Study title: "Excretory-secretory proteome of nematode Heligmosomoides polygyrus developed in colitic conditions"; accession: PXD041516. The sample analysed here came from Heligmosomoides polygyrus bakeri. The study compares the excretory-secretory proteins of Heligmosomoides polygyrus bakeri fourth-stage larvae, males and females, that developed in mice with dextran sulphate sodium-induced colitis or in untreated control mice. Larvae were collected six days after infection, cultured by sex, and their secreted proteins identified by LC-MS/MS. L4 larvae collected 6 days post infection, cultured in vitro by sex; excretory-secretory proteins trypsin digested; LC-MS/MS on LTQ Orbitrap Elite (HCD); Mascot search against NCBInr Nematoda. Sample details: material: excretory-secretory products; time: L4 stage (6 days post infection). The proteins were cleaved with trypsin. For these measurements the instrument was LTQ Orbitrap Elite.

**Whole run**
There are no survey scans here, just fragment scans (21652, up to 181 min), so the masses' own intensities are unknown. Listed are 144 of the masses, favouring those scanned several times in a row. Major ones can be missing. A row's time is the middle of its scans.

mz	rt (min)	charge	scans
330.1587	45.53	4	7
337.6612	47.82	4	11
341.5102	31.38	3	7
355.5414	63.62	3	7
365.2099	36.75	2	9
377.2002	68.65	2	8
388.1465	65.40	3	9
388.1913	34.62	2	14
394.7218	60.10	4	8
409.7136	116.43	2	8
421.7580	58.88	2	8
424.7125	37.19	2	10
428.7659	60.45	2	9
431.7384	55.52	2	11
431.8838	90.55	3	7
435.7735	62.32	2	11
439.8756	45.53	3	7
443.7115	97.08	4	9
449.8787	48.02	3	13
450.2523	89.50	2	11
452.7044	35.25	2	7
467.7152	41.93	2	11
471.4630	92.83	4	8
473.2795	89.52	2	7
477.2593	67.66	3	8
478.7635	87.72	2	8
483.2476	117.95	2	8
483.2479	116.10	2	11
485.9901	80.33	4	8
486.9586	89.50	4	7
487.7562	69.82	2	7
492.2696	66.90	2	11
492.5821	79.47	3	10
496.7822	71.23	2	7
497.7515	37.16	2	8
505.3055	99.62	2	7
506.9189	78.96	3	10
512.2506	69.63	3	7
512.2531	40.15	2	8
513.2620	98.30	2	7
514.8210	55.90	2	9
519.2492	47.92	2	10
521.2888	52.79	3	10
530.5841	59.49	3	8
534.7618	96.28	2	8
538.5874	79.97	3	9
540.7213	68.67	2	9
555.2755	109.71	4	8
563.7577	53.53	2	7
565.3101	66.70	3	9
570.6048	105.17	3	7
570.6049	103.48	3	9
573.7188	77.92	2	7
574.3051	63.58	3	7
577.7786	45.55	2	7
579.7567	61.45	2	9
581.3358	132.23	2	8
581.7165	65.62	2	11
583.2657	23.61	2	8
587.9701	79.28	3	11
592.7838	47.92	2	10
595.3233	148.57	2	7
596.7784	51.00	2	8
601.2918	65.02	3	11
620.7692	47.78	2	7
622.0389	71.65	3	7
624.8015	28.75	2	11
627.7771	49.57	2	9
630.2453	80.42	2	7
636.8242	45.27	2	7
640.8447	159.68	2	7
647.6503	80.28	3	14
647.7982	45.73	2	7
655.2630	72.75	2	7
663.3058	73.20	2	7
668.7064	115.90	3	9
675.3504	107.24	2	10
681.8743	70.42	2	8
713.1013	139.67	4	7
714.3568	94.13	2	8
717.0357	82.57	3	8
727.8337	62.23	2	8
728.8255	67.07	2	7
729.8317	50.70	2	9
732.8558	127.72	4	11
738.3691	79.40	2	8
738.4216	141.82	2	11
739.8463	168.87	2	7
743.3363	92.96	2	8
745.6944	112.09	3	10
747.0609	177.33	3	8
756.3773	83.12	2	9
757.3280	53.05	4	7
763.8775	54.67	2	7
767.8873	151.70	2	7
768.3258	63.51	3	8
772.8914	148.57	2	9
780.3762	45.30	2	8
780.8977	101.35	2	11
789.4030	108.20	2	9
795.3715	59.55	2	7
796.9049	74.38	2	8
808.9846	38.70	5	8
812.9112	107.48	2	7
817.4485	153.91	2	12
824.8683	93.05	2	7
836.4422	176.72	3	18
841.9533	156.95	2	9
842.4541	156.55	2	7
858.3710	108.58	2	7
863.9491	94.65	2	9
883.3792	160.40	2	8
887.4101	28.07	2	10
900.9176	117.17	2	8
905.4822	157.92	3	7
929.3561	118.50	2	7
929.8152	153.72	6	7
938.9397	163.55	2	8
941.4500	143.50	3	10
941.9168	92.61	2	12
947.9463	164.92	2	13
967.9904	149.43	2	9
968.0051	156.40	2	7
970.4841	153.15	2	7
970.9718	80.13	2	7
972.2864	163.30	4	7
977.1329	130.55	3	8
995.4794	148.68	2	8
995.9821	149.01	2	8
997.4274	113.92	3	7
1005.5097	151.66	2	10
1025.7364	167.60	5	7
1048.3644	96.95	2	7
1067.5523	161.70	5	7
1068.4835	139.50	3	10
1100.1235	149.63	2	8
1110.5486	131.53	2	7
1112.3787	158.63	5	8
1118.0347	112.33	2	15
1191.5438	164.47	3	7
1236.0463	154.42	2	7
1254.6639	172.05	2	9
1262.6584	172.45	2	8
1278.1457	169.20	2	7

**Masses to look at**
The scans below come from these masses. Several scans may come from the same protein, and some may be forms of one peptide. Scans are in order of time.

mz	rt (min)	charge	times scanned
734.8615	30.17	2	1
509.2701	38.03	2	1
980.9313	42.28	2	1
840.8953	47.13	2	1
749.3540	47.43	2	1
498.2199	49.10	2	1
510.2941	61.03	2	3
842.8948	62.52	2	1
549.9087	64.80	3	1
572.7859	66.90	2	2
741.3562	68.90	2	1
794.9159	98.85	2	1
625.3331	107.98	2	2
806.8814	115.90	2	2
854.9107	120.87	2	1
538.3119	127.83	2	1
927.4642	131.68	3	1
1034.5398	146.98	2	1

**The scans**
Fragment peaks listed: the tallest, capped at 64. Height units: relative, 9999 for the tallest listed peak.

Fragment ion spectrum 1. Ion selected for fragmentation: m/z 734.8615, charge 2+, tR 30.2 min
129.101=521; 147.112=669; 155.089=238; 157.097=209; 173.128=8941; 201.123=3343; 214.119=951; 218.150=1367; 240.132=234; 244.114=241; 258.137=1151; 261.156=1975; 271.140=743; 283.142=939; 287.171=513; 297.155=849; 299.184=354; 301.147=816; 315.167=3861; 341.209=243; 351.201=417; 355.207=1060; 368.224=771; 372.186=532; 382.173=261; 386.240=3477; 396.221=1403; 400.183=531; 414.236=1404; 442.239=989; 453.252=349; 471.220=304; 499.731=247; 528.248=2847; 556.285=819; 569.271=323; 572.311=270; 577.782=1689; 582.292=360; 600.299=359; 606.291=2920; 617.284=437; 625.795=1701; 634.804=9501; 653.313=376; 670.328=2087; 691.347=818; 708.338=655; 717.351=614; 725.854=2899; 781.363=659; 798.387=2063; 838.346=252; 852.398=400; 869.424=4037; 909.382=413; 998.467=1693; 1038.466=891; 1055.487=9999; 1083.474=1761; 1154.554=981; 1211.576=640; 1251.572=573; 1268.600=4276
Suggested sequence: SIGGVGEAQNNSHAK
Confidence: secure
Marked peaks: 129.101 [y1-H2O], 147.112 [y1], 157.097 [int GV], 173.128 [a2], 201.123 [b2], 214.119 [int GGV], 218.150 [y2], 240.132 [b3-H2O], 271.140 [int GGVG], 287.171 [a4], 297.155 [b4-H2O], 315.167 [b4], 355.207 [y3], 386.240 [a5], 396.221 [b5-H2O], 414.236 [b5], 442.239 [y4], 499.731 [y9²⁺], 528.248 [y10²⁺], 556.285 [y5], 569.271 [y11-NH3²⁺], 577.782 [y11²⁺], 582.292 [b7-H2O], 600.299 [b7], 606.291 [y12²⁺], 617.284 [b13-H2O²⁺], 625.795 [y13-H2O²⁺], 634.804 [y13²⁺], 670.328 [y6], 691.347 [y14²⁺], 725.854 [precursor-H2O²⁺], 781.363 [y7-NH3], 798.387 [y7], 852.398 [y8-NH3], 869.424 [y8], 998.467 [y9], 1038.466 [y10-NH3], 1055.487 [y10], 1154.554 [y11], 1211.576 [y12], 1251.572 [b13], 1268.600 [y13]

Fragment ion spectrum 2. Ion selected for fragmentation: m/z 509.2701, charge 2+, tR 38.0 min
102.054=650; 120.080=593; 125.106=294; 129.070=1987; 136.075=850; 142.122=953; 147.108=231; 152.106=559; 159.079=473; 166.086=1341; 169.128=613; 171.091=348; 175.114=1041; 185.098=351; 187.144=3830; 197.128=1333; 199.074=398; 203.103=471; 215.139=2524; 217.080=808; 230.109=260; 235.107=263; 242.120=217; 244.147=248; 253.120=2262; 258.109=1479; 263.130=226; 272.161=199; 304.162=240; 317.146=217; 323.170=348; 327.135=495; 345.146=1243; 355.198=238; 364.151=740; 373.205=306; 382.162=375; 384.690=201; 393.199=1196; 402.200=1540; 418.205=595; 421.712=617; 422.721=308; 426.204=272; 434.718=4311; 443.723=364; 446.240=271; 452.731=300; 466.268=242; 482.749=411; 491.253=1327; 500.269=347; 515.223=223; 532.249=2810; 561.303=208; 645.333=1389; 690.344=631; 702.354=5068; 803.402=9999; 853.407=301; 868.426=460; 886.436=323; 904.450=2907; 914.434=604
Suggested sequence: LTTGLNNER
Confidence: secure
Marked peaks: 102.054 [imm(E)], 187.144 [a2], 197.128 [b2-H2O], 203.103 [int TT], 215.139 [b2], 272.161 [int TGL], 304.162 [y2], 323.170 [y5²⁺], 355.198 [b4-H2O], 373.205 [b4], 393.199 [y7-H2O²⁺], 402.200 [y7²⁺], 418.205 [y3], 443.723 [y8-H2O²⁺], 452.731 [y8²⁺], 500.269 [precursor-H2O²⁺], 515.223 [y4-NH3], 532.249 [y4], 645.333 [y5], 702.354 [y6], 803.402 [y7], 886.436 [y8-H2O], 904.450 [y8]

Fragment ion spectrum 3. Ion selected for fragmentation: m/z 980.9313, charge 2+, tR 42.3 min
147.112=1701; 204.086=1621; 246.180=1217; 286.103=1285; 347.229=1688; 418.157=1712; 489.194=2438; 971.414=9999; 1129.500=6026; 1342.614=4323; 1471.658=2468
Suggested sequence: SSENAENVEEHEEETVK at M+1
Confidence: probable
Marked peaks: 147.112 [y1], 246.180 [y2], 286.103 [b3-H2O], 347.229 [y3], 418.157 [b4], 489.194 [b5], 971.414 [precursor-H2O²⁺], 1129.500 [y9], 1342.614 [y11], 1471.658 [y12]

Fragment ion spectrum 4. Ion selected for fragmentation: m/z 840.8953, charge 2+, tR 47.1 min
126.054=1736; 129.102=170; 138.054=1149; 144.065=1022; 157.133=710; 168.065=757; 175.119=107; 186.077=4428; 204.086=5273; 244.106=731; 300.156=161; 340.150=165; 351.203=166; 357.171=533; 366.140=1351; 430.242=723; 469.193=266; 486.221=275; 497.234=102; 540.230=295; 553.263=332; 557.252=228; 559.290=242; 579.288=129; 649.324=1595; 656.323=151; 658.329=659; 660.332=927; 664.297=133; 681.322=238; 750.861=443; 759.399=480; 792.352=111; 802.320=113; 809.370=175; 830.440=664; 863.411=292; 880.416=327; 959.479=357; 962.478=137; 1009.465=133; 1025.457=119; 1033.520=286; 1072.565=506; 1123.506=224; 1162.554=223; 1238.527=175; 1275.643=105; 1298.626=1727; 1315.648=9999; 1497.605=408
Suggested sequence: QDLEAVTEPSAR, carrying O-linked sugar of composition HexNAc1Hex1 (+365.132 Da) at an undetermined site
Confidence: probable
Marked peaks: 138.054 [oxonium HexNAc fragment], 144.065 [oxonium HexNAc fragment], 168.065 [oxonium HexNAc-2H2O], 175.119 [y1], 186.077 [oxonium HexNAc-H2O], 204.086 [oxonium HexNAc], 300.156 [int EAV], 340.150 [b3-NH3], 366.140 [oxonium HexHexNAc], 430.242 [y4], 469.193 [b4-NH3], 486.221 [b4], 540.230 [b5-NH3], 557.252 [b5], 559.290 [y5], 656.323 [b6], 658.329 [Y0²⁺], 660.332 [y6], 759.399 [y7], 830.440 [y8], 959.479 [y9], 1072.565 [y10], 1315.648 [Y0]

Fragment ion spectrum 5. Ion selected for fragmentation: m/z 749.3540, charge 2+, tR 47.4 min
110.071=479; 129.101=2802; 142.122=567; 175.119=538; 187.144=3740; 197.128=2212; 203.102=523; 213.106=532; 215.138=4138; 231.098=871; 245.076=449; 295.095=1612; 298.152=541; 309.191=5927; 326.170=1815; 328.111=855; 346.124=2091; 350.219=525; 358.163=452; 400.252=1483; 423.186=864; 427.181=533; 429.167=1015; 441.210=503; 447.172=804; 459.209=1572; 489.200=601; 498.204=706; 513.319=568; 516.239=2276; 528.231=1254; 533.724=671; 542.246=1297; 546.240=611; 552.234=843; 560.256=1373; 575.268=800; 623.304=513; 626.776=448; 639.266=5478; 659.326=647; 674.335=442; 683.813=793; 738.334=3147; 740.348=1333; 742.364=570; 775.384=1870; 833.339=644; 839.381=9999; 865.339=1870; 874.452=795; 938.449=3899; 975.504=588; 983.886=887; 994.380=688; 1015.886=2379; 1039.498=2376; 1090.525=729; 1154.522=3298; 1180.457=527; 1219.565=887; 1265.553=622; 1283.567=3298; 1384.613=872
Suggested sequence: LTEDTVTVSEM[Oxidation]EK
Confidence: secure
Marked peaks: 129.101 [y1-H2O], 187.144 [a2], 197.128 [b2-H2O], 203.102 [int TE-CO], 215.138 [b2], 231.098 [int TE], 245.076 [int ED], 326.170 [b3-H2O], 328.111 [int TED-H2O], 346.124 [int TED], 423.186 [y3], 447.172 [int TEDT], 459.209 [b4], 542.246 [b5-H2O], 552.234 [y4], 560.256 [b5], 575.268 [y5-CH4SO], 639.266 [y5], 659.326 [b6], 674.335 [y6-CH4SO], 738.334 [y6], 740.348 [precursor-H2O²⁺], 742.364 [b7-H2O], 775.384 [y7-CH4SO], 839.381 [y7], 874.452 [y8-CH4SO], 938.449 [y8], 975.504 [y9-CH4SO], 1039.498 [y9], 1090.525 [y10-CH4SO], 1154.522 [y10], 1219.565 [y11-CH4SO], 1265.553 [y11-H2O], 1283.567 [y11], 1384.613 [y12]

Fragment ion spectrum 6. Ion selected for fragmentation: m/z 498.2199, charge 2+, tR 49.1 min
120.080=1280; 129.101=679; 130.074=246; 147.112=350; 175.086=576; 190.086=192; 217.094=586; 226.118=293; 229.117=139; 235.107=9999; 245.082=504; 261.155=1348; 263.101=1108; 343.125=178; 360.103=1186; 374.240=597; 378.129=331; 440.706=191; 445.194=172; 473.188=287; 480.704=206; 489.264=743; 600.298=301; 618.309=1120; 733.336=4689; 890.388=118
Suggested sequence: DFDEDLNK
Confidence: secure
Marked peaks: 120.080 [imm(F)], 129.101 [y1-H2O], 147.112 [y1], 229.117 [int DL], 235.107 [a2], 261.155 [y2], 263.101 [b2], 360.103 [int DED], 374.240 [y3], 378.129 [b3], 440.706 [y7²⁺], 473.188 [int DEDL], 489.264 [y4], 600.298 [y5-H2O], 618.309 [y5], 733.336 [y6]

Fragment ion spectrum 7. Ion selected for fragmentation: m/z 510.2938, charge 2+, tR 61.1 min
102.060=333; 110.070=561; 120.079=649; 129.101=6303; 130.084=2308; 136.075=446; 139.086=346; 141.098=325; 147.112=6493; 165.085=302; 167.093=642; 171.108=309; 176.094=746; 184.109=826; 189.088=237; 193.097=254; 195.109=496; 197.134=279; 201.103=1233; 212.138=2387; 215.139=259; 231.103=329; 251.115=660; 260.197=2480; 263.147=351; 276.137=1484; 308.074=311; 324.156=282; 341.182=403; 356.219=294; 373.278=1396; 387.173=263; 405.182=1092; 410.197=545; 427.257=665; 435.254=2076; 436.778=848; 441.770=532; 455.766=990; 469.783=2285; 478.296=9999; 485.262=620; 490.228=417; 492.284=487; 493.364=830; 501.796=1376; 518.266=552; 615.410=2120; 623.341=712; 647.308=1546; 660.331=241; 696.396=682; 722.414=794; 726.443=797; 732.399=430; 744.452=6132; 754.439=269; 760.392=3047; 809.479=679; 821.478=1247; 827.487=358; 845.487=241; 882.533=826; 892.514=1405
Suggested sequence: M[Oxidation]KELELLK
Confidence: secure
Marked peaks: 129.101 [y1-H2O], 130.084 [y1-NH3], 147.112 [y1], 212.138 [b2-CH4SO], 260.197 [y2], 276.137 [b2], 324.156 [b5²⁺], 341.182 [b3-CH4SO], 356.219 [int LEL], 373.278 [y3], 387.173 [b3-H2O], 405.182 [b3], 436.778 [y7²⁺], 478.296 [precursor-CH4SO²⁺], 485.262 [int ELEL], 518.266 [b4], 615.410 [y5], 647.308 [b5], 696.396 [b6-CH4SO], 726.443 [y6-H2O], 732.399 [a6], 744.452 [y6], 760.392 [b6], 809.479 [b7-CH4SO]

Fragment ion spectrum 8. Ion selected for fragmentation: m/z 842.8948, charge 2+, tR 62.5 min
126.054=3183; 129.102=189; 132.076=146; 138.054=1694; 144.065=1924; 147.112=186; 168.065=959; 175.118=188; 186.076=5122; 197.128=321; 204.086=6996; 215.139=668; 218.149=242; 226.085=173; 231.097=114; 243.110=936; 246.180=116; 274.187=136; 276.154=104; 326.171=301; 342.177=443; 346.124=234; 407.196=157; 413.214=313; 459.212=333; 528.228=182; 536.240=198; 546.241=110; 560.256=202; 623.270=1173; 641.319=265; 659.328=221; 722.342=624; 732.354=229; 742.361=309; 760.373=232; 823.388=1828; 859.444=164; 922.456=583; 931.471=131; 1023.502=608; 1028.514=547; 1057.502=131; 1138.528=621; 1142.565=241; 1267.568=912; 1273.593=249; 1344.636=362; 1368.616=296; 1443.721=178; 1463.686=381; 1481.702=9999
Suggested sequence: LTEDTVTVSEMEK with O-linked sugar of composition HexNAc1 (+203.079 Da) (unlocalised)
Confidence: probable
Marked peaks: 129.102 [y1-H2O], 138.054 [oxonium HexNAc fragment], 144.065 [oxonium HexNAc fragment], 147.112 [y1], 168.065 [oxonium HexNAc-2H2O], 186.076 [oxonium HexNAc-H2O], 197.128 [b2-H2O], 204.086 [oxonium HexNAc], 215.139 [b2], 231.097 [int TE], 276.154 [y2], 326.171 [b3-H2O], 346.124 [int TED], 407.196 [y3], 459.212 [b4], 536.240 [y4], 560.256 [b5], 623.270 [y5], 641.319 [b6-H2O], 659.328 [b6], 722.342 [y6], 742.361 [b7-H2O], 760.373 [b7], 823.388 [y7], 859.444 [b8], 922.456 [y8], 1023.502 [y9], 1057.502 [b10-H2O], 1138.528 [y10], 1267.568 [y11], 1368.616 [y12], 1481.702 [Y0]

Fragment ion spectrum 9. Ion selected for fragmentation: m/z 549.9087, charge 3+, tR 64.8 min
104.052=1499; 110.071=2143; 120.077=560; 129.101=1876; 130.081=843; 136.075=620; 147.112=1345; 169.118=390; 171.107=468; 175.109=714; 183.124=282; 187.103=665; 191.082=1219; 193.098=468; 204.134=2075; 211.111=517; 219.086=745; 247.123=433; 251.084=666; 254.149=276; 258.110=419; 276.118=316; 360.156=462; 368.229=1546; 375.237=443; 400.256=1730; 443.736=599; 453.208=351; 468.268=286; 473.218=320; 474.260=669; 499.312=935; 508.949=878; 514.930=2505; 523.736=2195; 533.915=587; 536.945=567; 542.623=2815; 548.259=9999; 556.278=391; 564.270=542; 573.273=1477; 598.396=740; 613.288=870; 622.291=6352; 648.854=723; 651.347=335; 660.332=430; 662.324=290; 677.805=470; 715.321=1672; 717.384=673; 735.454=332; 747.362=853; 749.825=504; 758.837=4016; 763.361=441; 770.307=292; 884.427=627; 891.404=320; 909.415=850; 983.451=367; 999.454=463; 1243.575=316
Suggested sequence: MSGEPFDHSADGLER
Confidence: secure
Marked peaks: 104.052 [imm(M)], 110.071 [imm(H)], 191.082 [a2], 360.156 [int PFD], 474.260 [y4], 613.288 [y11-H2O²⁺], 622.291 [y11²⁺], 660.332 [y6], 677.805 [y12-H2O²⁺], 715.321 [y13²⁺], 747.362 [y7], 749.825 [y14-H2O²⁺], 758.837 [y14²⁺], 884.427 [y8], 999.454 [y9], 1243.575 [y11]

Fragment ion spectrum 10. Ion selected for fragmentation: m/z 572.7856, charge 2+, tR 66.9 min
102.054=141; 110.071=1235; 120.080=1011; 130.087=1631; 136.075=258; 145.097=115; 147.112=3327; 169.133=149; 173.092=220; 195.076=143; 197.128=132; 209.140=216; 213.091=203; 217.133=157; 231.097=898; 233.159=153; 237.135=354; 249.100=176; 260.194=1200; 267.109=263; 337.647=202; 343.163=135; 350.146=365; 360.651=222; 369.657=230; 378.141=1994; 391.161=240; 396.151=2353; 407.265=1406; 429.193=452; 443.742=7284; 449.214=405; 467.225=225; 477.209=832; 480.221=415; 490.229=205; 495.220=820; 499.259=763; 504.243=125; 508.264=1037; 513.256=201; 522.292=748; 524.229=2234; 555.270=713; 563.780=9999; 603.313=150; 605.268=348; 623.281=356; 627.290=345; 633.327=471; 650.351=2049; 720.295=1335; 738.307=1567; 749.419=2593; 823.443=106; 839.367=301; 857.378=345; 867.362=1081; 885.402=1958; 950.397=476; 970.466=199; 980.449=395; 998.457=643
Suggested sequence: EEHVQDFLK
Confidence: secure
Marked peaks: 102.054 [a1], 110.071 [imm(H)], 120.080 [imm(F)], 130.087 [y1-NH3], 147.112 [y1], 209.140 [int HV-CO], 231.097 [a2], 237.135 [int HV], 249.100 [int EH-H2O], 260.194 [y2], 267.109 [int EH], 343.163 [int VQD], 360.651 [b6-H2O²⁺], 369.657 [b6²⁺], 378.141 [b3-H2O], 391.161 [int QDF], 396.151 [b3], 407.265 [y3], 443.742 [y7²⁺], 467.225 [a4], 477.209 [b4-H2O], 480.221 [int HVQD], 490.229 [int VQDF], 495.220 [b4], 499.259 [y8-H2O²⁺], 504.243 [int QDFL], 508.264 [y8²⁺], 522.292 [y4], 563.780 [precursor-H2O²⁺], 605.268 [b5-H2O], 623.281 [b5], 633.327 [y5-NH3], 650.351 [y5], 720.295 [b6-H2O], 738.307 [b6], 749.419 [y6], 867.362 [b7-H2O], 970.466 [a8], 980.449 [b8-H2O], 998.457 [b8]

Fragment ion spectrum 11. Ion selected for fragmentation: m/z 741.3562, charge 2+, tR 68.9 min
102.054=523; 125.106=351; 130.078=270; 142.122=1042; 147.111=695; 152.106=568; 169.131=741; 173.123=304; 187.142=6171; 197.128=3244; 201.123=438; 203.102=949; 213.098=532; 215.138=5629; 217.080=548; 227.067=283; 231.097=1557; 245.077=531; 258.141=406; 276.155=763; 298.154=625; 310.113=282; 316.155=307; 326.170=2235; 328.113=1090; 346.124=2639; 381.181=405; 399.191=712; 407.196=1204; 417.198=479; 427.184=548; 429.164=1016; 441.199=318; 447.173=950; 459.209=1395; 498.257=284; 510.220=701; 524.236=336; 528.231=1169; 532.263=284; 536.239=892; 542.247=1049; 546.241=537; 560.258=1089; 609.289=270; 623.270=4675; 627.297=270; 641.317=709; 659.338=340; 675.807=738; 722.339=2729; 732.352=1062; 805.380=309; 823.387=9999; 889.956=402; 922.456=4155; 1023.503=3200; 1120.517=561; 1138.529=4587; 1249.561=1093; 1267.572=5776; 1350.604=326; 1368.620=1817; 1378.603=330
Relative to scan 5, this peptide measures about 16.00 Da lighter. The peaks in common include scan 5's b2, b4 and b5. Shifted by that mass: that scan's y3 to 407.196, y4 to 536.239, y5 to 623.270, y6 to 722.339, y7 to 823.387.
Suggested sequence: LTEDTVTVSEMEK
Confidence: secure
Marked peaks: 102.054 [imm(E)], 147.111 [y1], 187.142 [a2], 197.128 [b2-H2O], 201.123 [int TV], 203.102 [int TE-CO], 215.138 [b2], 217.080 [int DT], 227.067 [int ED-H2O], 231.097 [int TE], 245.077 [int ED], 276.155 [y2], 326.170 [b3-H2O], 328.113 [int TED-H2O], 346.124 [int TED], 407.196 [y3], 417.198 [int DTVT], 441.199 [b4-H2O], 447.173 [int TEDT], 459.209 [b4], 532.263 [a5], 536.239 [y4], 542.247 [b5-H2O], 560.258 [b5], 623.270 [y5], 641.317 [b6-H2O], 675.807 [y12-H2O²⁺], 722.339 [y6], 732.352 [precursor-H2O²⁺], 805.380 [y7-H2O], 823.387 [y7], 922.456 [y8], 1023.503 [y9], 1120.517 [y10-H2O], 1138.529 [y10], 1249.561 [y11-H2O], 1267.572 [y11], 1350.604 [y12-H2O], 1368.620 [y12]

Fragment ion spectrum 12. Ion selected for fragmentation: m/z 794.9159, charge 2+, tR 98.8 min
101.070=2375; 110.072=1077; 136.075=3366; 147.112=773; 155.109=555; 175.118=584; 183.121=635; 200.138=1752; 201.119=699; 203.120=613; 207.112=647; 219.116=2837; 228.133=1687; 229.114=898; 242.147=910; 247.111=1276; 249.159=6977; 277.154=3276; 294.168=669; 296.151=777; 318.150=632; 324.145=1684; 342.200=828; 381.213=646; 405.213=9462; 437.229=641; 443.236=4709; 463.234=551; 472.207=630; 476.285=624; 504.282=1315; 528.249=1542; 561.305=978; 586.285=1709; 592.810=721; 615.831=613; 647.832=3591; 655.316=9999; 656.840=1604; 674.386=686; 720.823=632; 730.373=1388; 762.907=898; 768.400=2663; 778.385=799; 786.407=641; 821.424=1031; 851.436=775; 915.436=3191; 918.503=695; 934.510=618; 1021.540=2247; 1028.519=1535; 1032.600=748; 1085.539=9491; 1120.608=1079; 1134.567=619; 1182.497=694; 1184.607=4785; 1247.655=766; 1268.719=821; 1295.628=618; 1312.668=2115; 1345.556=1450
Suggested sequence: YIQVGLM[Oxidation]IPDGPNR
Confidence: probable
Marked peaks: 101.070 [imm(Q)], 136.075 [imm(Y)], 175.118 [y1], 200.138 [int QV-CO], 228.133 [int QV], 249.159 [a2], 277.154 [b2], 318.150 [int GLM[Oxidation]], 405.213 [b3], 443.236 [y4], 476.285 [a4], 504.282 [b4], 561.305 [b5], 592.810 [y11²⁺], 647.832 [y12-H2O²⁺], 655.316 [y6], 656.840 [y12²⁺], 674.386 [b6], 762.907 [precursor-CH4SO²⁺], 768.400 [y7], 821.424 [b7], 851.436 [y8-CH4SO], 915.436 [y8], 934.510 [b8], 1021.540 [y10-CH4SO], 1028.519 [y9], 1085.539 [y10], 1120.608 [y11-CH4SO], 1184.607 [y11], 1312.668 [y12]

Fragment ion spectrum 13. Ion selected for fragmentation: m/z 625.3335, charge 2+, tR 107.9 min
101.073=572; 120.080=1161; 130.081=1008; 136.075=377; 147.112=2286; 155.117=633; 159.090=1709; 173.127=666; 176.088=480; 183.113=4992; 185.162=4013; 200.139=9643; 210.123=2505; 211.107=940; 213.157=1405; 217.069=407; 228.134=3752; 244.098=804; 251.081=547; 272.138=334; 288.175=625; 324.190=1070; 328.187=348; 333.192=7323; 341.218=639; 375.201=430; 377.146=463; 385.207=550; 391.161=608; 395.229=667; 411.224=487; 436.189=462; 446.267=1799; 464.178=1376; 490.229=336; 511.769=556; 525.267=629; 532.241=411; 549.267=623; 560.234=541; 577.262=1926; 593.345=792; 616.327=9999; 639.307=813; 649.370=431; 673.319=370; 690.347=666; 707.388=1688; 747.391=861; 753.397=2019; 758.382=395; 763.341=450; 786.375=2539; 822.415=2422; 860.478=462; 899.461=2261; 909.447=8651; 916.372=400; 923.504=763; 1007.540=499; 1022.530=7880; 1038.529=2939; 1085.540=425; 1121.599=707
Suggested sequence: QVLSDNFIWK
Confidence: secure
Marked peaks: 101.073 [a1], 120.080 [imm(F)], 147.112 [y1], 159.090 [imm(W)], 200.139 [a2], 210.123 [b2-H2O], 211.107 [b2-NH3], 228.134 [b2], 324.190 [b3-NH3], 333.192 [y2], 341.218 [b3], 375.201 [int NFI], 377.146 [int DNF], 411.224 [b4-NH3], 464.178 [int SDNF], 490.229 [int DNFI], 511.769 [y8²⁺], 525.267 [b5-H2O], 593.345 [y4], 616.327 [precursor-H2O²⁺], 639.307 [b6-H2O], 707.388 [y5], 786.375 [b7-H2O], 822.415 [y6], 899.461 [b8-H2O], 909.447 [y7], 1022.530 [y8], 1085.540 [b9-H2O], 1121.599 [y9]

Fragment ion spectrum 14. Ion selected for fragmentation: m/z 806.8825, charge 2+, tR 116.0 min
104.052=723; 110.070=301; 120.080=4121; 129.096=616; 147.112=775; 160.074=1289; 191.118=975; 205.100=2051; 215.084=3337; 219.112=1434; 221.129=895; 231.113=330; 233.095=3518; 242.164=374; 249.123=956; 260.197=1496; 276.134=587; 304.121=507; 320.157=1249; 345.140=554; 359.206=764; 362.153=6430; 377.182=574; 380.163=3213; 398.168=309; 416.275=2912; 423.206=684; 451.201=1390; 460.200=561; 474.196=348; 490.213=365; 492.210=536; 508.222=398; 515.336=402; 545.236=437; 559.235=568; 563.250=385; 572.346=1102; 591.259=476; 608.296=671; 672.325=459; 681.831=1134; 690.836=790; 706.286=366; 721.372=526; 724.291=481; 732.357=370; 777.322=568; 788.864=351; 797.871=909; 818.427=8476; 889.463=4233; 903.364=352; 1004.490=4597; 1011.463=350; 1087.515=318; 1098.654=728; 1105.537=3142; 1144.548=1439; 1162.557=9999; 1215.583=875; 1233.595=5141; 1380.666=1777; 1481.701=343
Suggested sequence: MTFAGTDAPC[Methylthio]GVGVLK
Confidence: secure
Marked peaks: 104.052 [imm(M)], 120.080 [imm(F)], 147.112 [y1], 191.118 [int FA-CO], 205.100 [a2], 215.084 [b2-H2O], 219.112 [int FA], 221.129 [int TF-CO], 231.113 [int TF-H2O], 233.095 [b2], 249.123 [int TF], 260.197 [y2], 276.134 [int FAG], 345.140 [int AGTD], 362.153 [b3-H2O], 377.182 [int TFAG], 380.163 [b3], 423.206 [a4], 451.201 [b4], 490.213 [b5-H2O], 508.222 [b5], 559.235 [int PC[Methylthio]GVGV], 591.259 [b6-H2O], 608.296 [y13-H2O²⁺], 681.831 [y14-H2O²⁺], 690.836 [y14²⁺], 706.286 [b7-H2O], 721.372 [y7], 724.291 [b7], 732.357 [y15-H2O²⁺], 777.322 [b8-H2O], 797.871 [precursor-H2O²⁺], 818.427 [y8], 889.463 [y9], 1004.490 [y10], 1105.537 [y11], 1144.548 [y12-H2O], 1162.557 [y12], 1215.583 [y13-H2O], 1233.595 [y13], 1380.666 [y14], 1481.701 [y15]

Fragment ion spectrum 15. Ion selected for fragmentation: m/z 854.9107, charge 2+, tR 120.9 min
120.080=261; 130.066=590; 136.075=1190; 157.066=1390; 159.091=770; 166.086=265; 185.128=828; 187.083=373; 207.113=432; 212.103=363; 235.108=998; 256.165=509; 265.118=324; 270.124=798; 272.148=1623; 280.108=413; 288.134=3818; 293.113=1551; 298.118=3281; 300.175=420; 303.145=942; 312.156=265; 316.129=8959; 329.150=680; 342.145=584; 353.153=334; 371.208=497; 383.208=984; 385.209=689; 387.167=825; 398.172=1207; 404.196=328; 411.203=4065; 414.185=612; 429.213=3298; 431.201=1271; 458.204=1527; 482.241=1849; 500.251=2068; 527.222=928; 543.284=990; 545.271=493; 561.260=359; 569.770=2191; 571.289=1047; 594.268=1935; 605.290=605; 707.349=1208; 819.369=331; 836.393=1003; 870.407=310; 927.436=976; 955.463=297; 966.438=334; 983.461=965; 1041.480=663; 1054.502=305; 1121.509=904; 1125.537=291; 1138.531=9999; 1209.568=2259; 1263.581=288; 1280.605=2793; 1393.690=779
Suggested sequence: EWIAAPNGYLYQFH
Confidence: secure
Marked peaks: 120.080 [imm(F)], 136.075 [imm(Y)], 159.091 [imm(W)], 185.128 [int IA], 212.103 [int PN], 256.165 [int IAA], 288.134 [a2], 298.118 [b2-H2O], 303.145 [y2], 316.129 [b2], 371.208 [int WIA], 411.203 [b3-H2O], 429.213 [b3], 431.201 [y3], 482.241 [b4-H2O], 500.251 [b4], 545.271 [int PNGYL], 561.260 [y9-NH3²⁺], 569.770 [y9²⁺], 571.289 [b5], 594.268 [y4], 605.290 [y10²⁺], 707.349 [y5], 870.407 [y6], 927.436 [y7], 1041.480 [y8], 1121.509 [y9-NH3], 1138.531 [y9], 1209.568 [y10], 1263.581 [y11-NH3], 1280.605 [y11], 1393.690 [y12]

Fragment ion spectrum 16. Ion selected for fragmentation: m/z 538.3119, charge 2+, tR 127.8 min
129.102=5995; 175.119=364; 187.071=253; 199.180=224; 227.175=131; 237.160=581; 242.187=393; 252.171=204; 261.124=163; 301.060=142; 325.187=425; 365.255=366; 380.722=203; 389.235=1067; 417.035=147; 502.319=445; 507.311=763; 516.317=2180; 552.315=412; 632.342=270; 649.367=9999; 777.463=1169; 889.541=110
Suggested sequence: no confident match

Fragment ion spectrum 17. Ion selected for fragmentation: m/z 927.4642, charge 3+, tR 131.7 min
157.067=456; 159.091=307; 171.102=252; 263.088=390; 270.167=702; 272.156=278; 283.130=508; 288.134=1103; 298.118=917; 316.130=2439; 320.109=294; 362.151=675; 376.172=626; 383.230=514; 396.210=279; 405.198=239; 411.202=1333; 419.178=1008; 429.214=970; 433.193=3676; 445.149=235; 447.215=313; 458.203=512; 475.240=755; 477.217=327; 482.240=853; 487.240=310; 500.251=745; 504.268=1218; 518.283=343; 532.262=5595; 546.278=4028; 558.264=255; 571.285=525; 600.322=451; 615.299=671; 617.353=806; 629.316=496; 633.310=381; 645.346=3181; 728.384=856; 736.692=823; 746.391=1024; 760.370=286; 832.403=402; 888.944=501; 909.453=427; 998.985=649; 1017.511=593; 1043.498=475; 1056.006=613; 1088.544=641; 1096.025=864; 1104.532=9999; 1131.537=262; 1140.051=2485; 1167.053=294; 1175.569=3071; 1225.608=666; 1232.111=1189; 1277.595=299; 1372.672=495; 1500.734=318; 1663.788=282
Suggested sequence: EWIAAPNGYLYQFHAGEQSWLAAR at M+2
Confidence: probable
Marked peaks: 159.091 [imm(W)], 288.134 [a2], 298.118 [b2-H2O], 316.130 [b2], 411.202 [b3-H2O], 429.214 [b3], 482.240 [b4-H2O], 500.251 [b4], 571.285 [b5], 832.403 [y14²⁺], 888.944 [y15²⁺], 998.985 [y17²⁺], 1017.511 [y9], 1056.006 [y18²⁺], 1088.544 [y10], 1096.025 [y19-NH3²⁺], 1104.532 [y19²⁺], 1131.537 [y20-NH3²⁺], 1140.051 [y20²⁺], 1167.053 [y21-NH3²⁺], 1175.569 [y21²⁺], 1225.608 [y11], 1232.111 [y22²⁺], 1372.672 [y12], 1500.734 [y13], 1663.788 [y14]

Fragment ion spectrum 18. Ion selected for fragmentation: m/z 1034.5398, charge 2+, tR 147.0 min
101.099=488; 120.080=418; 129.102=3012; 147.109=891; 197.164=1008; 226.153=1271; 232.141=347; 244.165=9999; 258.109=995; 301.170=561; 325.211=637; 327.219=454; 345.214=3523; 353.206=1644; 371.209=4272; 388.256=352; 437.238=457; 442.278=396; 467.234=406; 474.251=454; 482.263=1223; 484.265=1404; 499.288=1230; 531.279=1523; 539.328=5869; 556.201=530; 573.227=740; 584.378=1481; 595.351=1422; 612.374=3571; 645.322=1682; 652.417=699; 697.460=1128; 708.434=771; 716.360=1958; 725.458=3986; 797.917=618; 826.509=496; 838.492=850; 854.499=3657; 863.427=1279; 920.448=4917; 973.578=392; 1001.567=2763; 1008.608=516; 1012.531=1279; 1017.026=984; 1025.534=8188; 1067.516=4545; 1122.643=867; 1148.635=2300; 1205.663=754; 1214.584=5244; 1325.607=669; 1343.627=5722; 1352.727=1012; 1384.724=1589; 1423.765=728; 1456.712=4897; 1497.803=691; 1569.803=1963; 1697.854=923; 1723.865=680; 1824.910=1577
Suggested sequence: KLEQLLEFFGFANGETPK
Confidence: secure
Marked peaks: 120.080 [imm(F)], 129.102 [y1-H2O], 226.153 [y2-H2O], 244.165 [y2], 258.109 [int EQ], 345.214 [y3], 482.263 [b4-NH3], 499.288 [b4], 531.279 [y5], 584.378 [a5], 595.351 [b5-NH3], 612.374 [b5], 645.322 [y6], 697.460 [a6], 708.434 [b6-NH3], 716.360 [y7], 725.458 [b6], 797.917 [b14²⁺], 826.509 [a7], 854.499 [b7], 863.427 [y8], 920.448 [y9], 973.578 [a8], 1001.567 [b8], 1025.534 [precursor-H2O²⁺], 1067.516 [y10], 1148.635 [b9], 1205.663 [b10], 1214.584 [y11], 1325.607 [y12-H2O], 1343.627 [y12], 1352.727 [b11], 1423.765 [b12], 1456.712 [y13], 1569.803 [y14], 1697.854 [y15], 1723.865 [b15], 1824.910 [b16]

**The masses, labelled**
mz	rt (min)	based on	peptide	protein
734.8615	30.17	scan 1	SIGGVGEAQNNSHAK	L-dopachrome isomerase (A0A3P8DRG6)
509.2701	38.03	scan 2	LTTGLNNER	C-type lectin domain-containing protein (A0A3P7ZD72)
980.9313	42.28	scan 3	SSENAENVEEHEEETVK at M+1	C-type lectin domain-containing protein (A0A3P7ZD72)
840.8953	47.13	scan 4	QDLEAVTEPSAR with O-linked sugar of composition HexNAc1Hex1 (+365.132 Da) (unlocalised)	C-type lectin domain-containing protein (A0A3P7ZD72)
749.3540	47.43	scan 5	LTEDTVTVSEM[Oxidation]EK	C-type lectin domain-containing protein (A0A3P7ZD72)
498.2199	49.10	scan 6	DFDEDLNK	C-type lectin domain-containing protein (A0A3P7ZD72)
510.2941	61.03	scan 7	M[Oxidation]KELELLK	C-type lectin domain-containing protein (A0A3P7ZD72)
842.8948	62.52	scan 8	LTEDTVTVSEMEK + O-linked sugar of composition HexNAc1 (+203.079 Da) (site open)	C-type lectin domain-containing protein (A0A3P7ZD72)
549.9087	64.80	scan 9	MSGEPFDHSADGLER	C-type lectin domain-containing protein (A0A3P7ZD72)
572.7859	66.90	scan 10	EEHVQDFLK	C-type lectin domain-containing protein (A0A3P7ZD72)
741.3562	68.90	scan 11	LTEDTVTVSEMEK	C-type lectin domain-containing protein (A0A3P7ZD72)
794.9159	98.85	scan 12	YIQVGLM[Oxidation]IPDGPNR	C-type lectin domain-containing protein (A0A3P7ZD72)
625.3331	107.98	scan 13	QVLSDNFIWK	C-type lectin domain-containing protein (A0A3P7ZD72)
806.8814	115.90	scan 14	MTFAGTDAPC[Methylthio]GVGVLK	L-dopachrome isomerase (A0A3P8DRG6)
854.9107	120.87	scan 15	EWIAAPNGYLYQFH	C-type lectin domain-containing protein (A0A3P7ZD72)
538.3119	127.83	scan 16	no label	-
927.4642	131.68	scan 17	EWIAAPNGYLYQFHAGEQSWLAAR at M+2	C-type lectin domain-containing protein (A0A3P7ZD72)
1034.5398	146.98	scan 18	KLEQLLEFFGFANGETPK	C-type lectin domain-containing protein (A0A3P7ZD72)

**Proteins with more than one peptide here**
- Scans 1 and 14: 2 peptides of L-dopachrome isomerase (HPBE_LOCUS25855, A0A3P8DRG6). These scans cover residues 34-64 of its 101 residues.
- Scans 2, 3, 4, 5, 6, 7, 8, 9, 10, 11, 12, 13, 15, 17 and 18: 13 peptides of C-type lectin domain-containing protein (HPBE_LOCUS14505, A0A3P7ZD72). These scans cover residues 125-148, 185-198, 216-230, 270-297, 598-618, 674-682, 727-734, 772-783, 792-800 and 965-981 of its 1166 residues.